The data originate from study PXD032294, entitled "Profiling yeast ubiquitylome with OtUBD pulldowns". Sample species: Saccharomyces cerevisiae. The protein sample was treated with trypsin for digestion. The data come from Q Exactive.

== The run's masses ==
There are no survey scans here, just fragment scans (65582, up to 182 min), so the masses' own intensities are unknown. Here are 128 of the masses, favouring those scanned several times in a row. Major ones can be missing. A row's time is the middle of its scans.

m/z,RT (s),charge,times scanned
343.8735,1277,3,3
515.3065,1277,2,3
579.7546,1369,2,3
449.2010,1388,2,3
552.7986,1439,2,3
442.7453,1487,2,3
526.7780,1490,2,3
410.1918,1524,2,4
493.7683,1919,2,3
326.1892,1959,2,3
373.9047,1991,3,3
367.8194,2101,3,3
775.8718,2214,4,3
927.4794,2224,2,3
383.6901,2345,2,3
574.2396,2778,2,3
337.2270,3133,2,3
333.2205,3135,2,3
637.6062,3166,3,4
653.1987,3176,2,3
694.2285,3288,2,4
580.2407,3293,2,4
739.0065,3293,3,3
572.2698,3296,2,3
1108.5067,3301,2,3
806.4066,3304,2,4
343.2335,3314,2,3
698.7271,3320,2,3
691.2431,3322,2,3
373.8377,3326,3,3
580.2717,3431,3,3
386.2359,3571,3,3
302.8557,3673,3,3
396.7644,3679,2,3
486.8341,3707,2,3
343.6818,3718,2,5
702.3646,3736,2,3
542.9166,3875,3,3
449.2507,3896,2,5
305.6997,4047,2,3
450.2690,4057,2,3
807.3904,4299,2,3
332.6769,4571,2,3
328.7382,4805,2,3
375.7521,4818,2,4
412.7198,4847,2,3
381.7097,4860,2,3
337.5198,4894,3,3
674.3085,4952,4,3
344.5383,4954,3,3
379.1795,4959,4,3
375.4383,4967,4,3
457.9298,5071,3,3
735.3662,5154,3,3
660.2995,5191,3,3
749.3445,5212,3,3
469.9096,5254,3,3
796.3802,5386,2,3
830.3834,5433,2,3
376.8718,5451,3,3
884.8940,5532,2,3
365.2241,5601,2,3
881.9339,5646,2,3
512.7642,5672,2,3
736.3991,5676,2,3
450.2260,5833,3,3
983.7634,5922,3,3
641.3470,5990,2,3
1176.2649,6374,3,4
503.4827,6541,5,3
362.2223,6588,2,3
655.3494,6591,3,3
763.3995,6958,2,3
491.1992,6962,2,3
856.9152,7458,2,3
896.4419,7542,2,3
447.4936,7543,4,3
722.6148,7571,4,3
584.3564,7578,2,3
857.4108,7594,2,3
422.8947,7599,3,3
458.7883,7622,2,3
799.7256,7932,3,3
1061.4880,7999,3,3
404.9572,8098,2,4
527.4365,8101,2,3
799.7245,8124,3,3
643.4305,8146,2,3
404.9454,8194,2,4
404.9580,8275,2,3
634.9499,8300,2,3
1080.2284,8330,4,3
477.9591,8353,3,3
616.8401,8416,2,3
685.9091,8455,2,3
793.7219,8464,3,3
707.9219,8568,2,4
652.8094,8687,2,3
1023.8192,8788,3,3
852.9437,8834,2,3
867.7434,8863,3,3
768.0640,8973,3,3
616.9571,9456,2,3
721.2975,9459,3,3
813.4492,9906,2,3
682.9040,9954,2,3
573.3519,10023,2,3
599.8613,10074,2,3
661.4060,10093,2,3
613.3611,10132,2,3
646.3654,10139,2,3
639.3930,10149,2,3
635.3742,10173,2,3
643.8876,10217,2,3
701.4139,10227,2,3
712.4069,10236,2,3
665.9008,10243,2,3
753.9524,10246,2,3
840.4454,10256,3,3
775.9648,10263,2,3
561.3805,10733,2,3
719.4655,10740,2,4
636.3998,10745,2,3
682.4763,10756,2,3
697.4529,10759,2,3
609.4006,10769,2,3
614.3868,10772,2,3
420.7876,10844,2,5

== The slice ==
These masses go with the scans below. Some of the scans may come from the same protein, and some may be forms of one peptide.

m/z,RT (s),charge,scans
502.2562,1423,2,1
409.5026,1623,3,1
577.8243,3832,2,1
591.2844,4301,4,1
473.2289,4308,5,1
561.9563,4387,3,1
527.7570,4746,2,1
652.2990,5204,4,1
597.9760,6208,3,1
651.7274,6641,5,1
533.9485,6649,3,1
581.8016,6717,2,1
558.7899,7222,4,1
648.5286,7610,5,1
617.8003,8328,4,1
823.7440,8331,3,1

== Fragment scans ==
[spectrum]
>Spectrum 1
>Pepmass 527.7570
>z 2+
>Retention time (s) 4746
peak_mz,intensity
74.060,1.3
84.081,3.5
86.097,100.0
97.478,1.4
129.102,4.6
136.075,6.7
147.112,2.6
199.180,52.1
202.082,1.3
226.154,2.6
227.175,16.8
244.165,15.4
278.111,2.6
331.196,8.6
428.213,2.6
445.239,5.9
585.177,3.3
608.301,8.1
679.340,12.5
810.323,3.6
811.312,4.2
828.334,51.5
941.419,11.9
Sequences that fit:
#1 ILC(+45.99)AYNSPK (firm, 99%)
Fragment assignments:
* 86.097 = immonium L/I
* 199.180 = a2
* 828.334 = y7
* 227.175 = b2
* 244.165 = y2
* 679.340 = y6
* 941.419 = y8
* 331.196 = y3
* 608.301 = y5
* 136.075 = immonium Y
* 445.239 = y4
* 129.102 = y1-H2O
* 811.312 = y7-NH3
* 810.323 = y7-H2O
* 84.081 = immonium K-NH3
* 428.213 = y4-NH3
* 226.154 = y2-H2O
* 278.111 = int. YN
* 147.112 = y1
* 202.082 = int. NS

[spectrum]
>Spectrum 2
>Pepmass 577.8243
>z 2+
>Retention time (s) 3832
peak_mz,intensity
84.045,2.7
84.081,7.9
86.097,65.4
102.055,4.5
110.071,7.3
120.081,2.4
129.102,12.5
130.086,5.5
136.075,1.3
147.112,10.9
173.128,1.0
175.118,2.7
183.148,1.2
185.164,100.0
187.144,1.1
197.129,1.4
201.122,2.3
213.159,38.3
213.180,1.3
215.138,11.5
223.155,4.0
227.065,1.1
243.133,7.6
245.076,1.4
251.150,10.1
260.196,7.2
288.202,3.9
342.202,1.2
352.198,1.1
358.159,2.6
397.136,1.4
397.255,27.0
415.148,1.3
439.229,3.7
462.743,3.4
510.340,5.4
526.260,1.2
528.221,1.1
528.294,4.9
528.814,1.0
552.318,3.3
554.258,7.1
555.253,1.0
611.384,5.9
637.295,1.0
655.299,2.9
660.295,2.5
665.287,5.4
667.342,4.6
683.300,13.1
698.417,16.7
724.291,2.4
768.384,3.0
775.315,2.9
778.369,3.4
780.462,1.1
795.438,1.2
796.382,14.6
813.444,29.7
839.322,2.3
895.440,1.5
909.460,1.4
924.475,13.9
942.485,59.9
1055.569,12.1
Sequences that fit:
#1 VLEDSTIHIK (firm, 99%)
Fragment assignments:
* 185.164 = a2
* 86.097 = immonium L/I
* 942.485 = y8
* 213.159 = b2
* 813.444 = y7
* 397.255 = y3
* 698.417 = y6
* 924.475 = y8-H2O
* 129.102 = y1-H2O
* 1055.569 = y9
* 215.138 = int. TI
* 147.112 = y1
* 251.150 = int. IH
* 84.081 = immonium K-NH3
* 243.133 = int. LE
* 110.071 = immonium H
* 260.196 = y2
* 611.384 = y5
* 130.086 = y1-NH3
* 510.340 = y4
* 528.294 = y9++
* 102.055 = immonium E
* 223.155 = int. IH-CO
* 439.229 = int. STIH
* 462.743 = y8-H2O++
* 84.045 = immonium E-H2O
* 358.159 = int. LED
* 245.076 = int. ED
* 197.129 = int. TI-H2O
* 342.202 = b3
* 795.438 = y7-H2O
* 187.144 = int. TI-CO
* 352.198 = int. TIH
* 227.065 = int. ED-H2O

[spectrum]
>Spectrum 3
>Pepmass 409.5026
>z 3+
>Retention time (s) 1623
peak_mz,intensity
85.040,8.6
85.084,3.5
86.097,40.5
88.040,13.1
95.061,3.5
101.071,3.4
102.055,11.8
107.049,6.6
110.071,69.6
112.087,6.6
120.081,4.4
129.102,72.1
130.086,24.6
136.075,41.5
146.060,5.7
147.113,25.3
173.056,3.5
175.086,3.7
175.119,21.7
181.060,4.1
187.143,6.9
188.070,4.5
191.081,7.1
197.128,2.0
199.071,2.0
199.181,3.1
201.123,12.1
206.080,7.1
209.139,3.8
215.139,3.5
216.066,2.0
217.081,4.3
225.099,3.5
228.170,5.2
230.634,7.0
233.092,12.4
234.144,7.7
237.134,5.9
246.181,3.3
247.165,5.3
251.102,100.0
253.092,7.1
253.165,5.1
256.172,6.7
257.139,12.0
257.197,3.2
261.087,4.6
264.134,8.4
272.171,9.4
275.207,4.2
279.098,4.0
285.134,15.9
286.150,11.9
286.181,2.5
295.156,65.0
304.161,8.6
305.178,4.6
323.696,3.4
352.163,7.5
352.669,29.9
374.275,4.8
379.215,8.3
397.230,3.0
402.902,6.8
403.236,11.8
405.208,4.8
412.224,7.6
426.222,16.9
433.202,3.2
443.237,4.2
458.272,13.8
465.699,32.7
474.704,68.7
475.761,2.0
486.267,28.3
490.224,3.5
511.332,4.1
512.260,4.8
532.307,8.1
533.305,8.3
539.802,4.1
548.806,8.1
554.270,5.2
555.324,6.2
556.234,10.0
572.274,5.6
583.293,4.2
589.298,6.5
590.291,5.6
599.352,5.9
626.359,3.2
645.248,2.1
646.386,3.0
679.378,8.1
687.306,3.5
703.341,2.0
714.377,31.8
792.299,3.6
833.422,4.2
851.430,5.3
Sequences that fit:
#1 DYEDDERER (firm, 99%)
Fragment assignments:
* 251.102 = a2
* 474.704 = y7++
* 295.156 = y4++
* 136.075 = immonium Y
* 465.699 = y7-H2O++
* 352.669 = y5++
* 175.119 = y1
* 88.040 = a1
* 286.150 = y2-H2O
* 102.055 = immonium E
* 556.234 = y8++
* 304.161 = y2
* 230.634 = y3++
* 112.087 = immonium R-NH3
* 589.298 = y4
* 572.274 = y4-NH3
* 261.087 = b2-H2O
* 443.237 = y3-NH3
* 279.098 = b2
* 687.306 = y5-NH3
Probably mixed in: LRSEIDHVKK (3+, m/z 408.91): y1 147.113, y2 275.207, y3 374.275, b4 486.267, y4 511.332, b5 599.352, y5 626.359, b6 714.377, b7 851.430

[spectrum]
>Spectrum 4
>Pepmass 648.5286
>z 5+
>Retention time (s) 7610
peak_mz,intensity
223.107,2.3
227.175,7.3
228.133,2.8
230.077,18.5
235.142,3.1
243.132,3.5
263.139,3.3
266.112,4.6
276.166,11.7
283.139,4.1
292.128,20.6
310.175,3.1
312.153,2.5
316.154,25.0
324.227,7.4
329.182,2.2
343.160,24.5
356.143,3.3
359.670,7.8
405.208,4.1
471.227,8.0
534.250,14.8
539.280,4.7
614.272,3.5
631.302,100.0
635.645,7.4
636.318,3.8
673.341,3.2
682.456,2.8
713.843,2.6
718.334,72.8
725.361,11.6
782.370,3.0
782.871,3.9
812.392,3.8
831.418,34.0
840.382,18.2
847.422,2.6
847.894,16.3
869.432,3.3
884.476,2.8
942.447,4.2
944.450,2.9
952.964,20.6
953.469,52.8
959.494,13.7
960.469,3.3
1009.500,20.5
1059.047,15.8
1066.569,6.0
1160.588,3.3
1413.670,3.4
Sequences that fit:
#1 NPAPMHGHVILGSDHMPILVYQISPEETR (firm, 99%)
Fragment assignments:
* 631.302 = y5
* 718.334 = y6
* 831.418 = y7
* 316.154 = y5++
* 292.128 = int. YQ
* 952.964 = b18++
* 1009.500 = b19++
* 847.894 = b16++
* 1059.047 = b20++
* 534.250 = y4
* 276.166 = y2
* 471.227 = b9++
* 359.670 = y6++
* 324.227 = int. PIL
* 635.645 = b18+++
* 227.175 = int. IL
* 266.112 = b3-NH3
* 942.447 = y8-NH3
* 283.139 = b3
* 405.208 = y3
* 782.871 = b15++ iso1
* 614.272 = y5-NH3
* 356.143 = int. PEE
* 263.139 = int. VY
* 673.341 = b19+++
* 235.142 = int. VY-CO
* 782.370 = b15++
* 944.450 = b18-NH3++
* 713.843 = b14++
* 329.182 = int. QIS
Probably mixed in: NDILDWTQYK (2+, m/z 648.32): b2 230.077, y2 310.175, b3 343.160, y4 539.280, y5 725.361, y6 840.382, y7 953.469

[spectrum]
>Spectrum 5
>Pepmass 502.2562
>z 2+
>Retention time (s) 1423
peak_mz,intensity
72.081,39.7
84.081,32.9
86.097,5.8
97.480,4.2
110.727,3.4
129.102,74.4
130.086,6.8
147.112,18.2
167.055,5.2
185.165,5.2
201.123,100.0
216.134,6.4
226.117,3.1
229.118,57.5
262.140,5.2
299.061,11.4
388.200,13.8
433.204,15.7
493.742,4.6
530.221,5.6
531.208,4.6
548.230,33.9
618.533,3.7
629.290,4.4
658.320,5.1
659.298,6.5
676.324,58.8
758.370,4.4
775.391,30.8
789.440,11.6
Sequences that fit:
#1 DLVKDGNDK (firm, 99%)
Fragment assignments:
* 201.123 = a2
* 129.102 = y1-H2O
* 676.324 = y6
* 229.118 = b2
* 72.081 = immonium V
* 548.230 = y5
* 84.081 = immonium K-NH3
* 775.391 = y7
* 147.112 = y1
* 433.204 = y4
* 388.200 = y7++
* 130.086 = y1-NH3
* 659.298 = y6-NH3
* 86.097 = immonium L/I
* 530.221 = y5-H2O
* 262.140 = y2
* 658.320 = y6-H2O
* 531.208 = y5-NH3
* 493.742 = prec-NH3++
* 758.370 = y7-NH3

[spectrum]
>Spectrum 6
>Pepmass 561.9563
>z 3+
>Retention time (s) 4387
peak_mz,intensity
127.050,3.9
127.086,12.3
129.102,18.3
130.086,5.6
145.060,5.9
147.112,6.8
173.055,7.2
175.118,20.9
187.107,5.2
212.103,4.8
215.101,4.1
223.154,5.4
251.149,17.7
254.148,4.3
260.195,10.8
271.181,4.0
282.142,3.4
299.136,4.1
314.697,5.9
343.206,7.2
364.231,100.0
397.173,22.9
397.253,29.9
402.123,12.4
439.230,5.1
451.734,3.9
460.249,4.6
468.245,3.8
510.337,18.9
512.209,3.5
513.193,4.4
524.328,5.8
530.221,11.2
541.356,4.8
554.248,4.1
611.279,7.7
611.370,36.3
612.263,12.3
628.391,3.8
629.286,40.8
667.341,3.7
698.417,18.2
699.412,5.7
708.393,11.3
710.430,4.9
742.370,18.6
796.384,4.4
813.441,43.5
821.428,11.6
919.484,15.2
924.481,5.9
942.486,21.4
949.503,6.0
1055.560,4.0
Relative to scan 2, this peptide measures about 529.21 Da heavier. The peaks in common include scan 2's y1, y2, y3, y4, y6, y7, y8 and y9. Shifted by that mass: scan 2's b2 to 742.370 (b7 here).
Sequences that fit:
#1 DGNDKVLEDSTIHIK (firm, 99%)
Fragment assignments:
* 364.231 = int. IHI
* 813.441 = y7
* 629.286 = b6
* 397.253 = y3
* 942.486 = y8
* 510.337 = y4
* 742.370 = b7
* 129.102 = y1-H2O
* 698.417 = y6
* 251.149 = int. IH
* 402.123 = b4
* 612.263 = b6-NH3
* 530.221 = b5
* 260.195 = y2
* 611.279 = b6-H2O
* 173.055 = b2
* 147.112 = y1
* 145.060 = a2
* 924.481 = y8-H2O
* 130.086 = y1-NH3
* 223.154 = int. IH-CO
* 439.230 = int. STIH
* 513.193 = b5-NH3
* 1055.560 = y9
* 512.209 = b5-H2O

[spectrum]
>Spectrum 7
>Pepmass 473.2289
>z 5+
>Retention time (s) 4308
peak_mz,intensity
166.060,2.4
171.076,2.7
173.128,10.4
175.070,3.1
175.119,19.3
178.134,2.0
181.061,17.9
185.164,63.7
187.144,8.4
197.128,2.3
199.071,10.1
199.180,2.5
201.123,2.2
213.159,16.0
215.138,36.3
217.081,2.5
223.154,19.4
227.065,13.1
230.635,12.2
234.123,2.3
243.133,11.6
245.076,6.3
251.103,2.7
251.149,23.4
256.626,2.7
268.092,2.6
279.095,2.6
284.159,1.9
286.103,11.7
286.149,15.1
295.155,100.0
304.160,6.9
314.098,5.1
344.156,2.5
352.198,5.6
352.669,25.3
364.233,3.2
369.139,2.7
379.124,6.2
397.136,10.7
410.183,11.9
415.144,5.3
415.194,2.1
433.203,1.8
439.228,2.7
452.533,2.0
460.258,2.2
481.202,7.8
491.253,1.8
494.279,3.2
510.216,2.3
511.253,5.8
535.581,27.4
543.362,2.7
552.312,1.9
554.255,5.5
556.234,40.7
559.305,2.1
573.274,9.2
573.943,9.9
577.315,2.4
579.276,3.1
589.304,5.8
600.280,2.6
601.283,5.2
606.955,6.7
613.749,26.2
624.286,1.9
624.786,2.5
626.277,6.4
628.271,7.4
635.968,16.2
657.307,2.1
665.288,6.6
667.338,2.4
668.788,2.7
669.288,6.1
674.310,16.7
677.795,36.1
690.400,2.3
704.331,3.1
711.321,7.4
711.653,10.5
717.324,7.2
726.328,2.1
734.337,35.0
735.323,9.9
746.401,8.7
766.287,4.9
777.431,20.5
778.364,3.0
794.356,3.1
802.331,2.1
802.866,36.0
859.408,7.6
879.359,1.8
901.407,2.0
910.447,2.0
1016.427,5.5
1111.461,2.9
Against scan 3, the neutral mass is about 1135.62 Da heavier. Shared peaks include scan 3's y1, y2, y3++, y4, y4++, y5++ and y8++.
Sequences that fit:
#1 VLEDSTIHIKDYEDDERER (firm, 99%)
Fragment assignments:
* 295.155 = y4++
* 185.164 = a2
* 556.234 = y8++
* 215.138 = int. TI
* 677.795 = y10++
* 802.866 = y12++
* 734.337 = y11++
* 535.581 = y12+++
* 613.749 = y9++
* 352.669 = y5++
* 251.149 = int. IH
* 223.154 = int. IH-CO
* 175.119 = y1
* 674.310 = y16+++
* 635.968 = y15+++
* 213.159 = b2
* 286.149 = y2-H2O
* 227.065 = int. ED-H2O
* 230.635 = y3++
* 410.183 = y6++
* 243.133 = int. LE
* 573.274 = y13+++
* 187.144 = int. TI-CO
* 859.408 = y13++
* 717.324 = y17+++
* 304.160 = y2
* 606.955 = y14+++
* 245.076 = int. ED
* 669.288 = y10-NH3++
* 589.304 = y4
* 352.198 = int. TIH
* 364.233 = int. IHI
* 704.331 = y5
* 794.356 = y12-NH3++
* 1111.461 = y8
* 251.103 = int. DY-CO
* 439.228 = b8-H2O++
* 668.788 = y10-H2O++
* 279.095 = int. DY
* 217.081 = int. ED-CO
* 344.156 = y5-NH3++
* 197.128 = int. TI-H2O
* 460.258 = y3
* 415.194 = int. ERE
* 802.331 = y6-NH3

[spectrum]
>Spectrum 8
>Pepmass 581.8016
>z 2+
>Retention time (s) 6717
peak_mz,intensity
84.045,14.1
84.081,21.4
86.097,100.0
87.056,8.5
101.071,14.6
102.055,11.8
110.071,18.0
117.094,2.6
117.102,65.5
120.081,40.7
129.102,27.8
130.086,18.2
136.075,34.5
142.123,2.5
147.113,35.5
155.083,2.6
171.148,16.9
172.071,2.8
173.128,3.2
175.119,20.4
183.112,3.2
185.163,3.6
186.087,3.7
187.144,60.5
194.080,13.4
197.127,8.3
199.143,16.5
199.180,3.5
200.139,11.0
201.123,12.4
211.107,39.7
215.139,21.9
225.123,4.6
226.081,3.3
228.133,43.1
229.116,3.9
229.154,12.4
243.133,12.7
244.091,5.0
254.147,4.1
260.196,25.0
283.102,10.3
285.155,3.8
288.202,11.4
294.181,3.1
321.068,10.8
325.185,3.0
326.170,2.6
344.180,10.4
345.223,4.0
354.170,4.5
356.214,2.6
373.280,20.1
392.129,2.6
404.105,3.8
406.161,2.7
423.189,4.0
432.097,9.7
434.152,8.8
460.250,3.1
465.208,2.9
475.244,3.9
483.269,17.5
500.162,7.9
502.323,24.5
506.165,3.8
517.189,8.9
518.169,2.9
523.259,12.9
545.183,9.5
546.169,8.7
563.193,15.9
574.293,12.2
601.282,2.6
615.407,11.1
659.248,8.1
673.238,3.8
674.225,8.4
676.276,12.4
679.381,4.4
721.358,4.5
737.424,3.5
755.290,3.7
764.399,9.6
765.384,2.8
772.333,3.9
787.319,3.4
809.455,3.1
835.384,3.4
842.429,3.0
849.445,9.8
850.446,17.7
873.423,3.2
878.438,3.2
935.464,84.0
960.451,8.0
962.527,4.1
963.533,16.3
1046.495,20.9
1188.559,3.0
Sequences that fit:
#1 VQGNC(+45.99)IEILK (firm, 99%)
Fragment assignments:
* 86.097 = immonium L/I
* 935.464 = y8
* 228.133 = b2
* 211.107 = b2-NH3
* 147.113 = y1
* 129.102 = y1-H2O
* 260.196 = y2
* 502.323 = y4
* 84.081 = immonium K-NH3
* 1046.495 = y9-NH3
* 373.280 = y3
* 130.086 = y1-NH3
* 101.071 = immonium Q
* 84.045 = immonium E-H2O
* 523.259 = y9-H2O++
* 102.055 = immonium E
* 615.407 = y5
* 200.139 = a2
* 321.068 = int. GNC(+45.99)
* 764.399 = y6
* 434.152 = int. GNC(+45.99)I
* 87.056 = immonium N
* 285.155 = b3
* 878.438 = y7
* 356.214 = int. IEI
* 392.129 = int. C(+45.99)IE

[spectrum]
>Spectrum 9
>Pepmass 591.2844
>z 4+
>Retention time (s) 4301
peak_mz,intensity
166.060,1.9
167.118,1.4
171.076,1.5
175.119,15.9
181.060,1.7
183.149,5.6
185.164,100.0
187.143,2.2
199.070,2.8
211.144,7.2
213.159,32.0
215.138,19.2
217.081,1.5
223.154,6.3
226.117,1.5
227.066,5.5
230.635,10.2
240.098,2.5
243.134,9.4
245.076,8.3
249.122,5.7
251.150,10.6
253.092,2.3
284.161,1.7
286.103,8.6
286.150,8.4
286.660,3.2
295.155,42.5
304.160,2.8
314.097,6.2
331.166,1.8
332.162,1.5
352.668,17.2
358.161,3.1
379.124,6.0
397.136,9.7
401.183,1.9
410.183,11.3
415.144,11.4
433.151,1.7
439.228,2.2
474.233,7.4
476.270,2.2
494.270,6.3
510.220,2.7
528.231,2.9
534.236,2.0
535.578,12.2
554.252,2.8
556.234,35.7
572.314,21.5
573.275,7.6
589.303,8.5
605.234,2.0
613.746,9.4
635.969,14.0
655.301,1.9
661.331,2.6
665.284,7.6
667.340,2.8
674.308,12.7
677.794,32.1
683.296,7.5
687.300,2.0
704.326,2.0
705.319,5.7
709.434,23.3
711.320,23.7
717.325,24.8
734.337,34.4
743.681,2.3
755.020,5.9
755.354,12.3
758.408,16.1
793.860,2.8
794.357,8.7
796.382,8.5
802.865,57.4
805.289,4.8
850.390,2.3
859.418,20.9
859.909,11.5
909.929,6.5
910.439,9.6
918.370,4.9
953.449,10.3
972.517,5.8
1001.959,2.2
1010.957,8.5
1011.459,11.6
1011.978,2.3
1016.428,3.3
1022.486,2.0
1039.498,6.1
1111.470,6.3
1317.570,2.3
Same neutral mass as scan 7, at another charge and at about the same time. The peaks in common include that scan's y11++, y12++, y12+++, y13++, y13+++, y15+++, y16+++ and y17+++.
Sequences that fit:
#1 VLEDSTIHIKDYEDDERER (firm, 99%)
Fragment assignments:
* 185.164 = a2
* 802.865 = y12++
* 295.155 = y4++
* 556.234 = y8++
* 734.337 = y11++
* 677.794 = y10++
* 213.159 = b2
* 717.325 = y17+++
* 859.418 = y13++
* 215.138 = int. TI
* 352.668 = y5++
* 175.119 = y1
* 635.969 = y15+++
* 674.308 = y16+++
* 755.354 = y18+++ iso1
* 535.578 = y12+++
* 1011.459 = y16++ iso1
* 410.183 = y6++
* 251.150 = int. IH
* 953.449 = y15++
* 230.635 = y3++
* 910.439 = y14++ iso1
* 243.134 = int. LE
* 613.746 = y9++
* 794.357 = y12-NH3++
* 1010.957 = y16++
* 589.303 = y4
* 286.150 = y2-H2O
* 245.076 = int. ED
* 573.275 = y13+++
* 909.929 = y14++
* 1111.470 = y8
* 223.154 = int. IH-CO
* 494.270 = int. HIKD
* 755.020 = y18+++
* 227.066 = int. ED-H2O
* 358.161 = int. LED
* 304.160 = y2
* 793.860 = y12-H2O++
* 1001.959 = y16-H2O++
* 187.143 = int. TI-CO
* 439.228 = b8-H2O++
* 605.234 = y9-NH3++
* 687.300 = y5-NH3
* 704.326 = y5
* 217.081 = int. ED-CO

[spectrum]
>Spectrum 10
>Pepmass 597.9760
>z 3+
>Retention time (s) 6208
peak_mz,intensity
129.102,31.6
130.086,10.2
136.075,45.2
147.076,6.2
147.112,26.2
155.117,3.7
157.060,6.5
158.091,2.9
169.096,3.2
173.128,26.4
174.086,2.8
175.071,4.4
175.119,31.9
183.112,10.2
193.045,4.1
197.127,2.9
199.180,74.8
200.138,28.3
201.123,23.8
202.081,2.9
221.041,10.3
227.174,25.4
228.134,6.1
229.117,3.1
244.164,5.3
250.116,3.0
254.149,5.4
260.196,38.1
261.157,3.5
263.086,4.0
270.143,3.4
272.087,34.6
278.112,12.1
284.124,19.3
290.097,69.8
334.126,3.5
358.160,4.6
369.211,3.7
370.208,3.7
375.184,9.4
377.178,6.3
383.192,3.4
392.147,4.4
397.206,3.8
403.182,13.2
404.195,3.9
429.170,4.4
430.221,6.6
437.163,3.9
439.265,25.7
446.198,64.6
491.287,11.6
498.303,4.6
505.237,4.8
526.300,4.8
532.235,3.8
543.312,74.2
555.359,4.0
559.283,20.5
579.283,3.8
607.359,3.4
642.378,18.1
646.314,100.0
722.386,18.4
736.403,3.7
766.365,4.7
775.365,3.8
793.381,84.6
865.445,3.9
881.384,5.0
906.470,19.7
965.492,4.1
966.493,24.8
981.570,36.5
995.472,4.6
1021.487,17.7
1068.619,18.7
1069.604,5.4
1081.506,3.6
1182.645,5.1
Against scan 1, the neutral mass is about 737.41 Da heavier. Recurring here: scan 1's b2 and y1. Moved by the same mass: that scan's y2 to 981.570 (y8 here), y4 to 1182.645 (y10 here).
Sequences that fit:
#1 ILC(+45.99)AYNSPK(+114.04)VPADIK (good, 90%)
Fragment assignments:
* 199.180 = a2
* 543.312 = y5
* 136.075 = immonium Y
* 260.196 = y2
* 981.570 = y8
* 129.102 = y1-H2O
* 147.112 = y1
* 439.265 = int. PK(+114.04)V
* 227.174 = b2
* 284.124 = int. PAD
* 642.378 = y6
* 491.287 = y8++
* 130.086 = y1-NH3
* 1182.645 = y10
* 526.300 = int. SPK(+114.04)V
* 358.160 = b3-H2O
* 397.206 = int. PADI
* 334.126 = int. LC(+45.99)A
* 383.192 = int. VPAD

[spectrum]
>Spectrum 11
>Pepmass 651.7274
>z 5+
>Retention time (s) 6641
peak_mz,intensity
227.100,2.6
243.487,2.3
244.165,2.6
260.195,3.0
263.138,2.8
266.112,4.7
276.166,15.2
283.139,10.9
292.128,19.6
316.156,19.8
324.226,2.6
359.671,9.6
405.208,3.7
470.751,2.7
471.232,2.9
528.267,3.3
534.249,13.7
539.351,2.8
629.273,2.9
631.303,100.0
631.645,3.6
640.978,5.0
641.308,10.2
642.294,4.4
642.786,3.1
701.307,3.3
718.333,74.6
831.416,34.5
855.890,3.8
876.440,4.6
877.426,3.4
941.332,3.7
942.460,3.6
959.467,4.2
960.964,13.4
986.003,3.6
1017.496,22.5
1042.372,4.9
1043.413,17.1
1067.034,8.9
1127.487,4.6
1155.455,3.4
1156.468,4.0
Relative to scan 4, the neutral mass is about 15.99 Da heavier. Shared peaks include that scan's y2, y3, y4, y5, y5++, y6, y6++ and y7. Shifted by that mass, divided by the ion's charge: that scan's b16++ to 855.890, b18++ to 960.964, b18+++ to 640.978, b19++ to 1017.496, b20++ to 1067.034.
Sequences that fit:
#1 NPAPMHGHVILGSDHM(+15.99)PILVYQISPEETR (tentative, 60%)
#2 NPAPM(+15.99)HGHVILGSDHMPILVYQISPEETR (speculative, 30%)
Fragment assignments for the first candidate:
* 631.303 = y5
* 718.333 = y6
* 831.416 = y7
* 1017.496 = b19++
* 316.156 = y5++
* 292.128 = int. YQ
* 276.166 = y2
* 534.249 = y4
* 960.964 = b18++
* 283.139 = b3
* 641.308 = b18+++ iso1
* 359.671 = y6++
* 1067.034 = b20++
* 640.978 = b18+++
* 266.112 = b3-NH3
* 959.467 = y8
* 855.890 = b16++
* 405.208 = y3
* 942.460 = y8-NH3
* 701.307 = y6-NH3
* 263.138 = int. VY
* 227.100 = int. PE
* 324.226 = int. PIL

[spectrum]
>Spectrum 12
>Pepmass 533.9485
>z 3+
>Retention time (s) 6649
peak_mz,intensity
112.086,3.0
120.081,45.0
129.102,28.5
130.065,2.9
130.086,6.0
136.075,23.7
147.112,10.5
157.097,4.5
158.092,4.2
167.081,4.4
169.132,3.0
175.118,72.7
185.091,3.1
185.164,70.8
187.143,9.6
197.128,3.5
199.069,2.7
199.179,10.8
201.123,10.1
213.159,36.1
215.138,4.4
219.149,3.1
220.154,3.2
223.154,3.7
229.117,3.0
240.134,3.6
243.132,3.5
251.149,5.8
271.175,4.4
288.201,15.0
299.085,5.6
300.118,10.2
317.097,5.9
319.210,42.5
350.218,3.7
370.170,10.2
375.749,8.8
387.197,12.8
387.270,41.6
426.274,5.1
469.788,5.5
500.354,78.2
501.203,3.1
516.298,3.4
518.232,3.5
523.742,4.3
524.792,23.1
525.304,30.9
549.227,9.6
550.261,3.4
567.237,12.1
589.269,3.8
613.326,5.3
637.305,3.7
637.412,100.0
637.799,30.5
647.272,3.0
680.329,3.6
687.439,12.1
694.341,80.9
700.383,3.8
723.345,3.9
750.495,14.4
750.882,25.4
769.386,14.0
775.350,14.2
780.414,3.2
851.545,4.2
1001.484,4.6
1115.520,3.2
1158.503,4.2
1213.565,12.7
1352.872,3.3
Sequences that fit:
#1 VLIVERDWAMPDR (firm, 99%)
Fragment assignments:
* 694.341 = y11++
* 175.118 = y1
* 185.164 = a2
* 213.159 = b2
* 637.799 = y10++
* 750.882 = y12++
* 775.350 = y6
* 387.197 = y3
* 370.170 = y3-NH3
* 523.742 = y8++
* 158.092 = y1-NH3
* 1158.503 = y9-NH3
* 589.269 = y5
* 518.232 = y4
* 112.086 = immonium R-NH3

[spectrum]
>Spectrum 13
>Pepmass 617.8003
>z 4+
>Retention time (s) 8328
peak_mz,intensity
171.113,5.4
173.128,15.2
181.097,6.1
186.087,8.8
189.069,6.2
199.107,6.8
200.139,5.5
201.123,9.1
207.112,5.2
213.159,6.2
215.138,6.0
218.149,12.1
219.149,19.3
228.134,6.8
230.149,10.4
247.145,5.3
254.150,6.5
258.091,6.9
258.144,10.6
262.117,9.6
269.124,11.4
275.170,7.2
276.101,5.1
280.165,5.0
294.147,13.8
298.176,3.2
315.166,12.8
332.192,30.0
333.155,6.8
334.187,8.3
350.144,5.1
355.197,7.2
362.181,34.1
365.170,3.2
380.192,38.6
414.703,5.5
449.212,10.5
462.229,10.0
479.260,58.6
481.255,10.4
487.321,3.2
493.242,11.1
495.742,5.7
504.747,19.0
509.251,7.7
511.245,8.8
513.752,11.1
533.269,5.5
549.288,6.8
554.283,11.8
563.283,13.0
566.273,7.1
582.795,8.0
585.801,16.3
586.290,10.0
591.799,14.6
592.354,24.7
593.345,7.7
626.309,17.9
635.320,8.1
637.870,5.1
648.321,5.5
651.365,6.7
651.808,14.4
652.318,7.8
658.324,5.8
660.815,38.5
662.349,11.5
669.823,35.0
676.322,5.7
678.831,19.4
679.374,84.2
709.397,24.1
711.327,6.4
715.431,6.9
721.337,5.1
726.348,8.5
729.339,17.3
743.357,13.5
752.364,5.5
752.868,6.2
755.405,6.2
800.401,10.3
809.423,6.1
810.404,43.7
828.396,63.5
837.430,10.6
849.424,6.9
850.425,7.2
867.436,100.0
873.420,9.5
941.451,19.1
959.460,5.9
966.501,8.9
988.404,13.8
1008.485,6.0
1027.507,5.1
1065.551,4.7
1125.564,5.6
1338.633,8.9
Sequences that fit: not identified

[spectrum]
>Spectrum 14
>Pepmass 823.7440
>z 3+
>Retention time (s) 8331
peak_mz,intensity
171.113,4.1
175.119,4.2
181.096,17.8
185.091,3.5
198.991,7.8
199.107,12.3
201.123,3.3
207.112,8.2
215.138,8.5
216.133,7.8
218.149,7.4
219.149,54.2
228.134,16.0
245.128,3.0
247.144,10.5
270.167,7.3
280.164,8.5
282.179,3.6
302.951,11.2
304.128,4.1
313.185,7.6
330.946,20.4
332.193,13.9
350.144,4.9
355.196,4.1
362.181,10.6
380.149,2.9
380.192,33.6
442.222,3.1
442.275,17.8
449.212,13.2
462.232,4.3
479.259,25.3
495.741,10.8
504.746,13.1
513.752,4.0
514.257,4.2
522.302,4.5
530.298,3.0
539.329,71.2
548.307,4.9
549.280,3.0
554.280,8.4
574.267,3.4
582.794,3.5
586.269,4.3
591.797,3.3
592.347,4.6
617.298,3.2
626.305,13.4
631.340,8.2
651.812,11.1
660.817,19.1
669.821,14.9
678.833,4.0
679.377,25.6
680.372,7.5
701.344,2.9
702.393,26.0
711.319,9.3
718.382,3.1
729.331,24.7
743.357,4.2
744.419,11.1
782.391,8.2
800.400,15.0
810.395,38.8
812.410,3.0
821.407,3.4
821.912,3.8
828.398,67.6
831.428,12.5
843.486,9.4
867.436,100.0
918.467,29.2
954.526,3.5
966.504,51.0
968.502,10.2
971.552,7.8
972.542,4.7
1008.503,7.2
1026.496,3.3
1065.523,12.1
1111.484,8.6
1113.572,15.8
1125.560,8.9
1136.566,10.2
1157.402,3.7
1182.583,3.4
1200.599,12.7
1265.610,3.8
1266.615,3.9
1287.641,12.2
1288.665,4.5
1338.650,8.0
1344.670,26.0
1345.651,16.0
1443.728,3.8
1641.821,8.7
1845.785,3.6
Sequences that fit:
#1 ELHPDHVPTVGSSFVGMSLFNAK (firm, 99%)
Fragment assignments:
* 867.436 = y8
* 828.398 = b7
* 219.149 = int. FV-CO
* 966.504 = y9
* 810.395 = b7-H2O
* 380.192 = b3
* 1344.670 = y13
* 679.377 = y6
* 479.259 = y4
* 729.331 = b6
* 181.096 = int. PT-H2O
* 1113.572 = y10
* 800.400 = a7
* 669.821 = b13-H2O++
* 332.193 = y3
* 626.305 = b12-H2O++
* 449.212 = int. PDHV
* 504.746 = b9-H2O++
* 1200.599 = y11
* 199.107 = int. PT
* 1287.641 = y12
* 362.181 = b3-H2O
* 247.144 = int. FV
* 711.319 = b6-H2O
* 1125.560 = b10
* 1641.821 = y16
* 215.138 = a2
* 554.280 = b10-H2O++
* 1338.650 = b13-H2O
* 218.149 = y2
* 350.144 = int. HPD
* 592.347 = y5
* 462.232 = y4-NH3
* 514.257 = b9++ iso1
* 743.357 = b14-H2O++
* 171.113 = int. PT-CO
* 355.196 = int. PTVG
* 678.833 = b13++
* 513.752 = b9++
* 821.912 = y16++ iso1
* 1443.728 = y14
* 582.794 = b11-H2O++
* 1182.583 = b11
* 574.267 = b5-H2O
* 821.407 = y16++
* 591.797 = b11++
* 1026.496 = b9
* 201.123 = y2-NH3
* 812.410 = y16-H2O++

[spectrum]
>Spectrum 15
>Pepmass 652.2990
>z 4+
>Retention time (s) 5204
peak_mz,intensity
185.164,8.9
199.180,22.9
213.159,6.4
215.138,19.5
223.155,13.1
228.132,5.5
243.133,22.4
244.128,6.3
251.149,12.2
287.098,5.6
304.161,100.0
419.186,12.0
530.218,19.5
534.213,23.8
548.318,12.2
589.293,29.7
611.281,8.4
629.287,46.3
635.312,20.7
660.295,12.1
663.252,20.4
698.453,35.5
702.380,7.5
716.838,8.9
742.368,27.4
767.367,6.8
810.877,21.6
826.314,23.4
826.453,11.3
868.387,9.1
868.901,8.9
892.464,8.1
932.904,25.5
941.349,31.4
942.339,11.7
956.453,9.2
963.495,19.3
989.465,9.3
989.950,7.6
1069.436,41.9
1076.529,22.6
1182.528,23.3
Against scan 6, the neutral mass is about 922.32 Da heavier. Shared peaks include scan 6's b5, b6 and b7. Shifted by that mass: scan 6's y1 to 1069.436 (y8 here), y2 to 1182.528 (y9 here).
Sequences that fit:
#1 DGNDKVLEDSTIHIKDYEDDER (firm, 99%)
Fragment assignments:
* 304.161 = y2
* 629.287 = b6
* 1069.436 = y8
* 941.349 = y7
* 742.368 = b7
* 932.904 = y15++
* 534.213 = y4
* 826.314 = y6
* 1182.528 = y9
* 243.133 = int. LE
* 810.877 = y13++
* 663.252 = y5
* 530.218 = b5
* 215.138 = int. TI
* 223.155 = int. IH-CO
* 251.149 = int. IH
* 660.295 = y10++
* 419.186 = y3
* 989.465 = y16++
* 868.387 = y14++
* 185.164 = int. VL-CO
* 716.838 = y11++
* 611.281 = b6-H2O
* 767.367 = y12++
* 213.159 = int. VL
* 244.128 = int. DK
* 287.098 = b3

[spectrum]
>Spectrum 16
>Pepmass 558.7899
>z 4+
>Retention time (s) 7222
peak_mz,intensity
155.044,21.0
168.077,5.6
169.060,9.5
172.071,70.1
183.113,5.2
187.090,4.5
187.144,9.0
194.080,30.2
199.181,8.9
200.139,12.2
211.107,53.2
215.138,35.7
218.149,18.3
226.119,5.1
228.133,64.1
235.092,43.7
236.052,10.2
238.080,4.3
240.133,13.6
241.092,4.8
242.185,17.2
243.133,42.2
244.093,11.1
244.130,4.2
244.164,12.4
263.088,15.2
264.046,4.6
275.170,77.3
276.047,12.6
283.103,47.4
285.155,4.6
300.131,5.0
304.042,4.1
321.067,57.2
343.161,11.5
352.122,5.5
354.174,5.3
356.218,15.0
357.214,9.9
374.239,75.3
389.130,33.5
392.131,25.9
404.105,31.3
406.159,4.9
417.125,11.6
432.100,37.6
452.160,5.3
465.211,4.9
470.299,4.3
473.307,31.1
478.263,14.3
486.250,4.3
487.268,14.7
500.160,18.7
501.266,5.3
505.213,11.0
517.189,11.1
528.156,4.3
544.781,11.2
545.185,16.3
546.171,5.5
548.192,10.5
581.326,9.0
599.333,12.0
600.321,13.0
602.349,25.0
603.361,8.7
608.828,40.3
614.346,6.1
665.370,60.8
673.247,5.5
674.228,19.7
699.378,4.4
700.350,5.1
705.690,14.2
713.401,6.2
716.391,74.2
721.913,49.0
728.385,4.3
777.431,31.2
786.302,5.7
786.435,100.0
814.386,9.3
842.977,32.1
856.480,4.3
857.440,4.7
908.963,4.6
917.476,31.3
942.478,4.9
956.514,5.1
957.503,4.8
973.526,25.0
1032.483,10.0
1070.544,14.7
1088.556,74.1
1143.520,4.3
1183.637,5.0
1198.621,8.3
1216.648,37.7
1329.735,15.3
Against scan 8, this peptide measures about 1069.54 Da heavier. The peaks in common include scan 8's b2 and b3. Moved by the same mass: scan 8's y1 to 1216.648 (y11 here), y2 to 1329.735 (y12 here).
Sequences that fit:
#1 VQGNC(+45.99)IEILKDEKNEVVGAK (firm, 99%)
Fragment assignments:
* 786.435 = y14++
* 275.170 = y3
* 374.239 = y4
* 716.391 = y7
* 1088.556 = y10
* 172.071 = int. GN
* 228.133 = b2
* 665.370 = y12++
* 321.067 = int. GNC(+45.99)
* 211.107 = b2-NH3
* 721.913 = y13++
* 235.092 = int. C(+45.99)I-CO
* 243.133 = int. IE
* 608.828 = y11++
* 1216.648 = y11
* 215.138 = int. IE-CO
* 842.977 = y15++
* 917.476 = y16++
* 777.431 = y14-H2O++
* 473.307 = y5
* 392.131 = int. C(+45.99)IE
* 602.349 = y6
* 973.526 = y9
* 218.149 = y2
* 242.185 = int. LK
* 1329.735 = y12
* 263.088 = int. C(+45.99)I
* 356.218 = int. IEI
* 1070.544 = y10-H2O
* 487.268 = y9++
* 478.263 = y9-H2O++
* 600.321 = y11-NH3++
* 200.139 = a2
* 343.161 = int. NEV
* 544.781 = y10++
* 244.093 = int. NE
* 505.213 = int. C(+45.99)IEI
* 548.192 = b5
* 236.052 = int. NC(+45.99)-CO
* 357.214 = y4-NH3
* 713.401 = y13-NH3++
* 501.266 = int. KDEK
* 300.131 = int. QGN
* 285.155 = b3
* 264.046 = int. NC(+45.99)
* 908.963 = y16-NH3++
* 470.299 = int. ILKD
* 244.130 = int. KD

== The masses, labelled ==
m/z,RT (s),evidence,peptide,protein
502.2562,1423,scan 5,DLVKDGNDK,ERG1
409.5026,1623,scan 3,DYEDDERER,ERG1
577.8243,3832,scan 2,VLEDSTIHIK,ERG1
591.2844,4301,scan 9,VLEDSTIHIKDYEDDERER,ERG1
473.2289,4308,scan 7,VLEDSTIHIKDYEDDERER,ERG1
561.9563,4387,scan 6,DGNDKVLEDSTIHIK,ERG1
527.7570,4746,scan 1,ILC(+45.99)AYNSPK,ERG1
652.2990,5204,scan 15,DGNDKVLEDSTIHIKDYEDDER,ERG1
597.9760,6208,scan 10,ILC(+45.99)AYNSPK(+114.04)VPADIK,ERG1
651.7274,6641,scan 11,NPAPMHGHVILGSDHM(+15.99)PILVYQISPEETR (site uncertain),ERG1
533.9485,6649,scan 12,VLIVERDWAMPDR,ERG1
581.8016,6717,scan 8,VQGNC(+45.99)IEILK,ERG1
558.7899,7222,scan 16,VQGNC(+45.99)IEILKDEKNEVVGAK,ERG1
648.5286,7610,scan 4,NPAPMHGHVILGSDHMPILVYQISPEETR,ERG1
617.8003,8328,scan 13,unassigned,-
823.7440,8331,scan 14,ELHPDHVPTVGSSFVGMSLFNAK,ERG1

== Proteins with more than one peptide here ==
- Scans 1, 2, 3, 4, 5, 6, 7, 8, 9, 10, 11, 12, 14, 15 and 16: 13 peptides of Squalene epoxidase ERG1 (ERG1, P32476). These scans cover residues 44-56, 117-144, 170-189 and 218-284 of its 496 residues.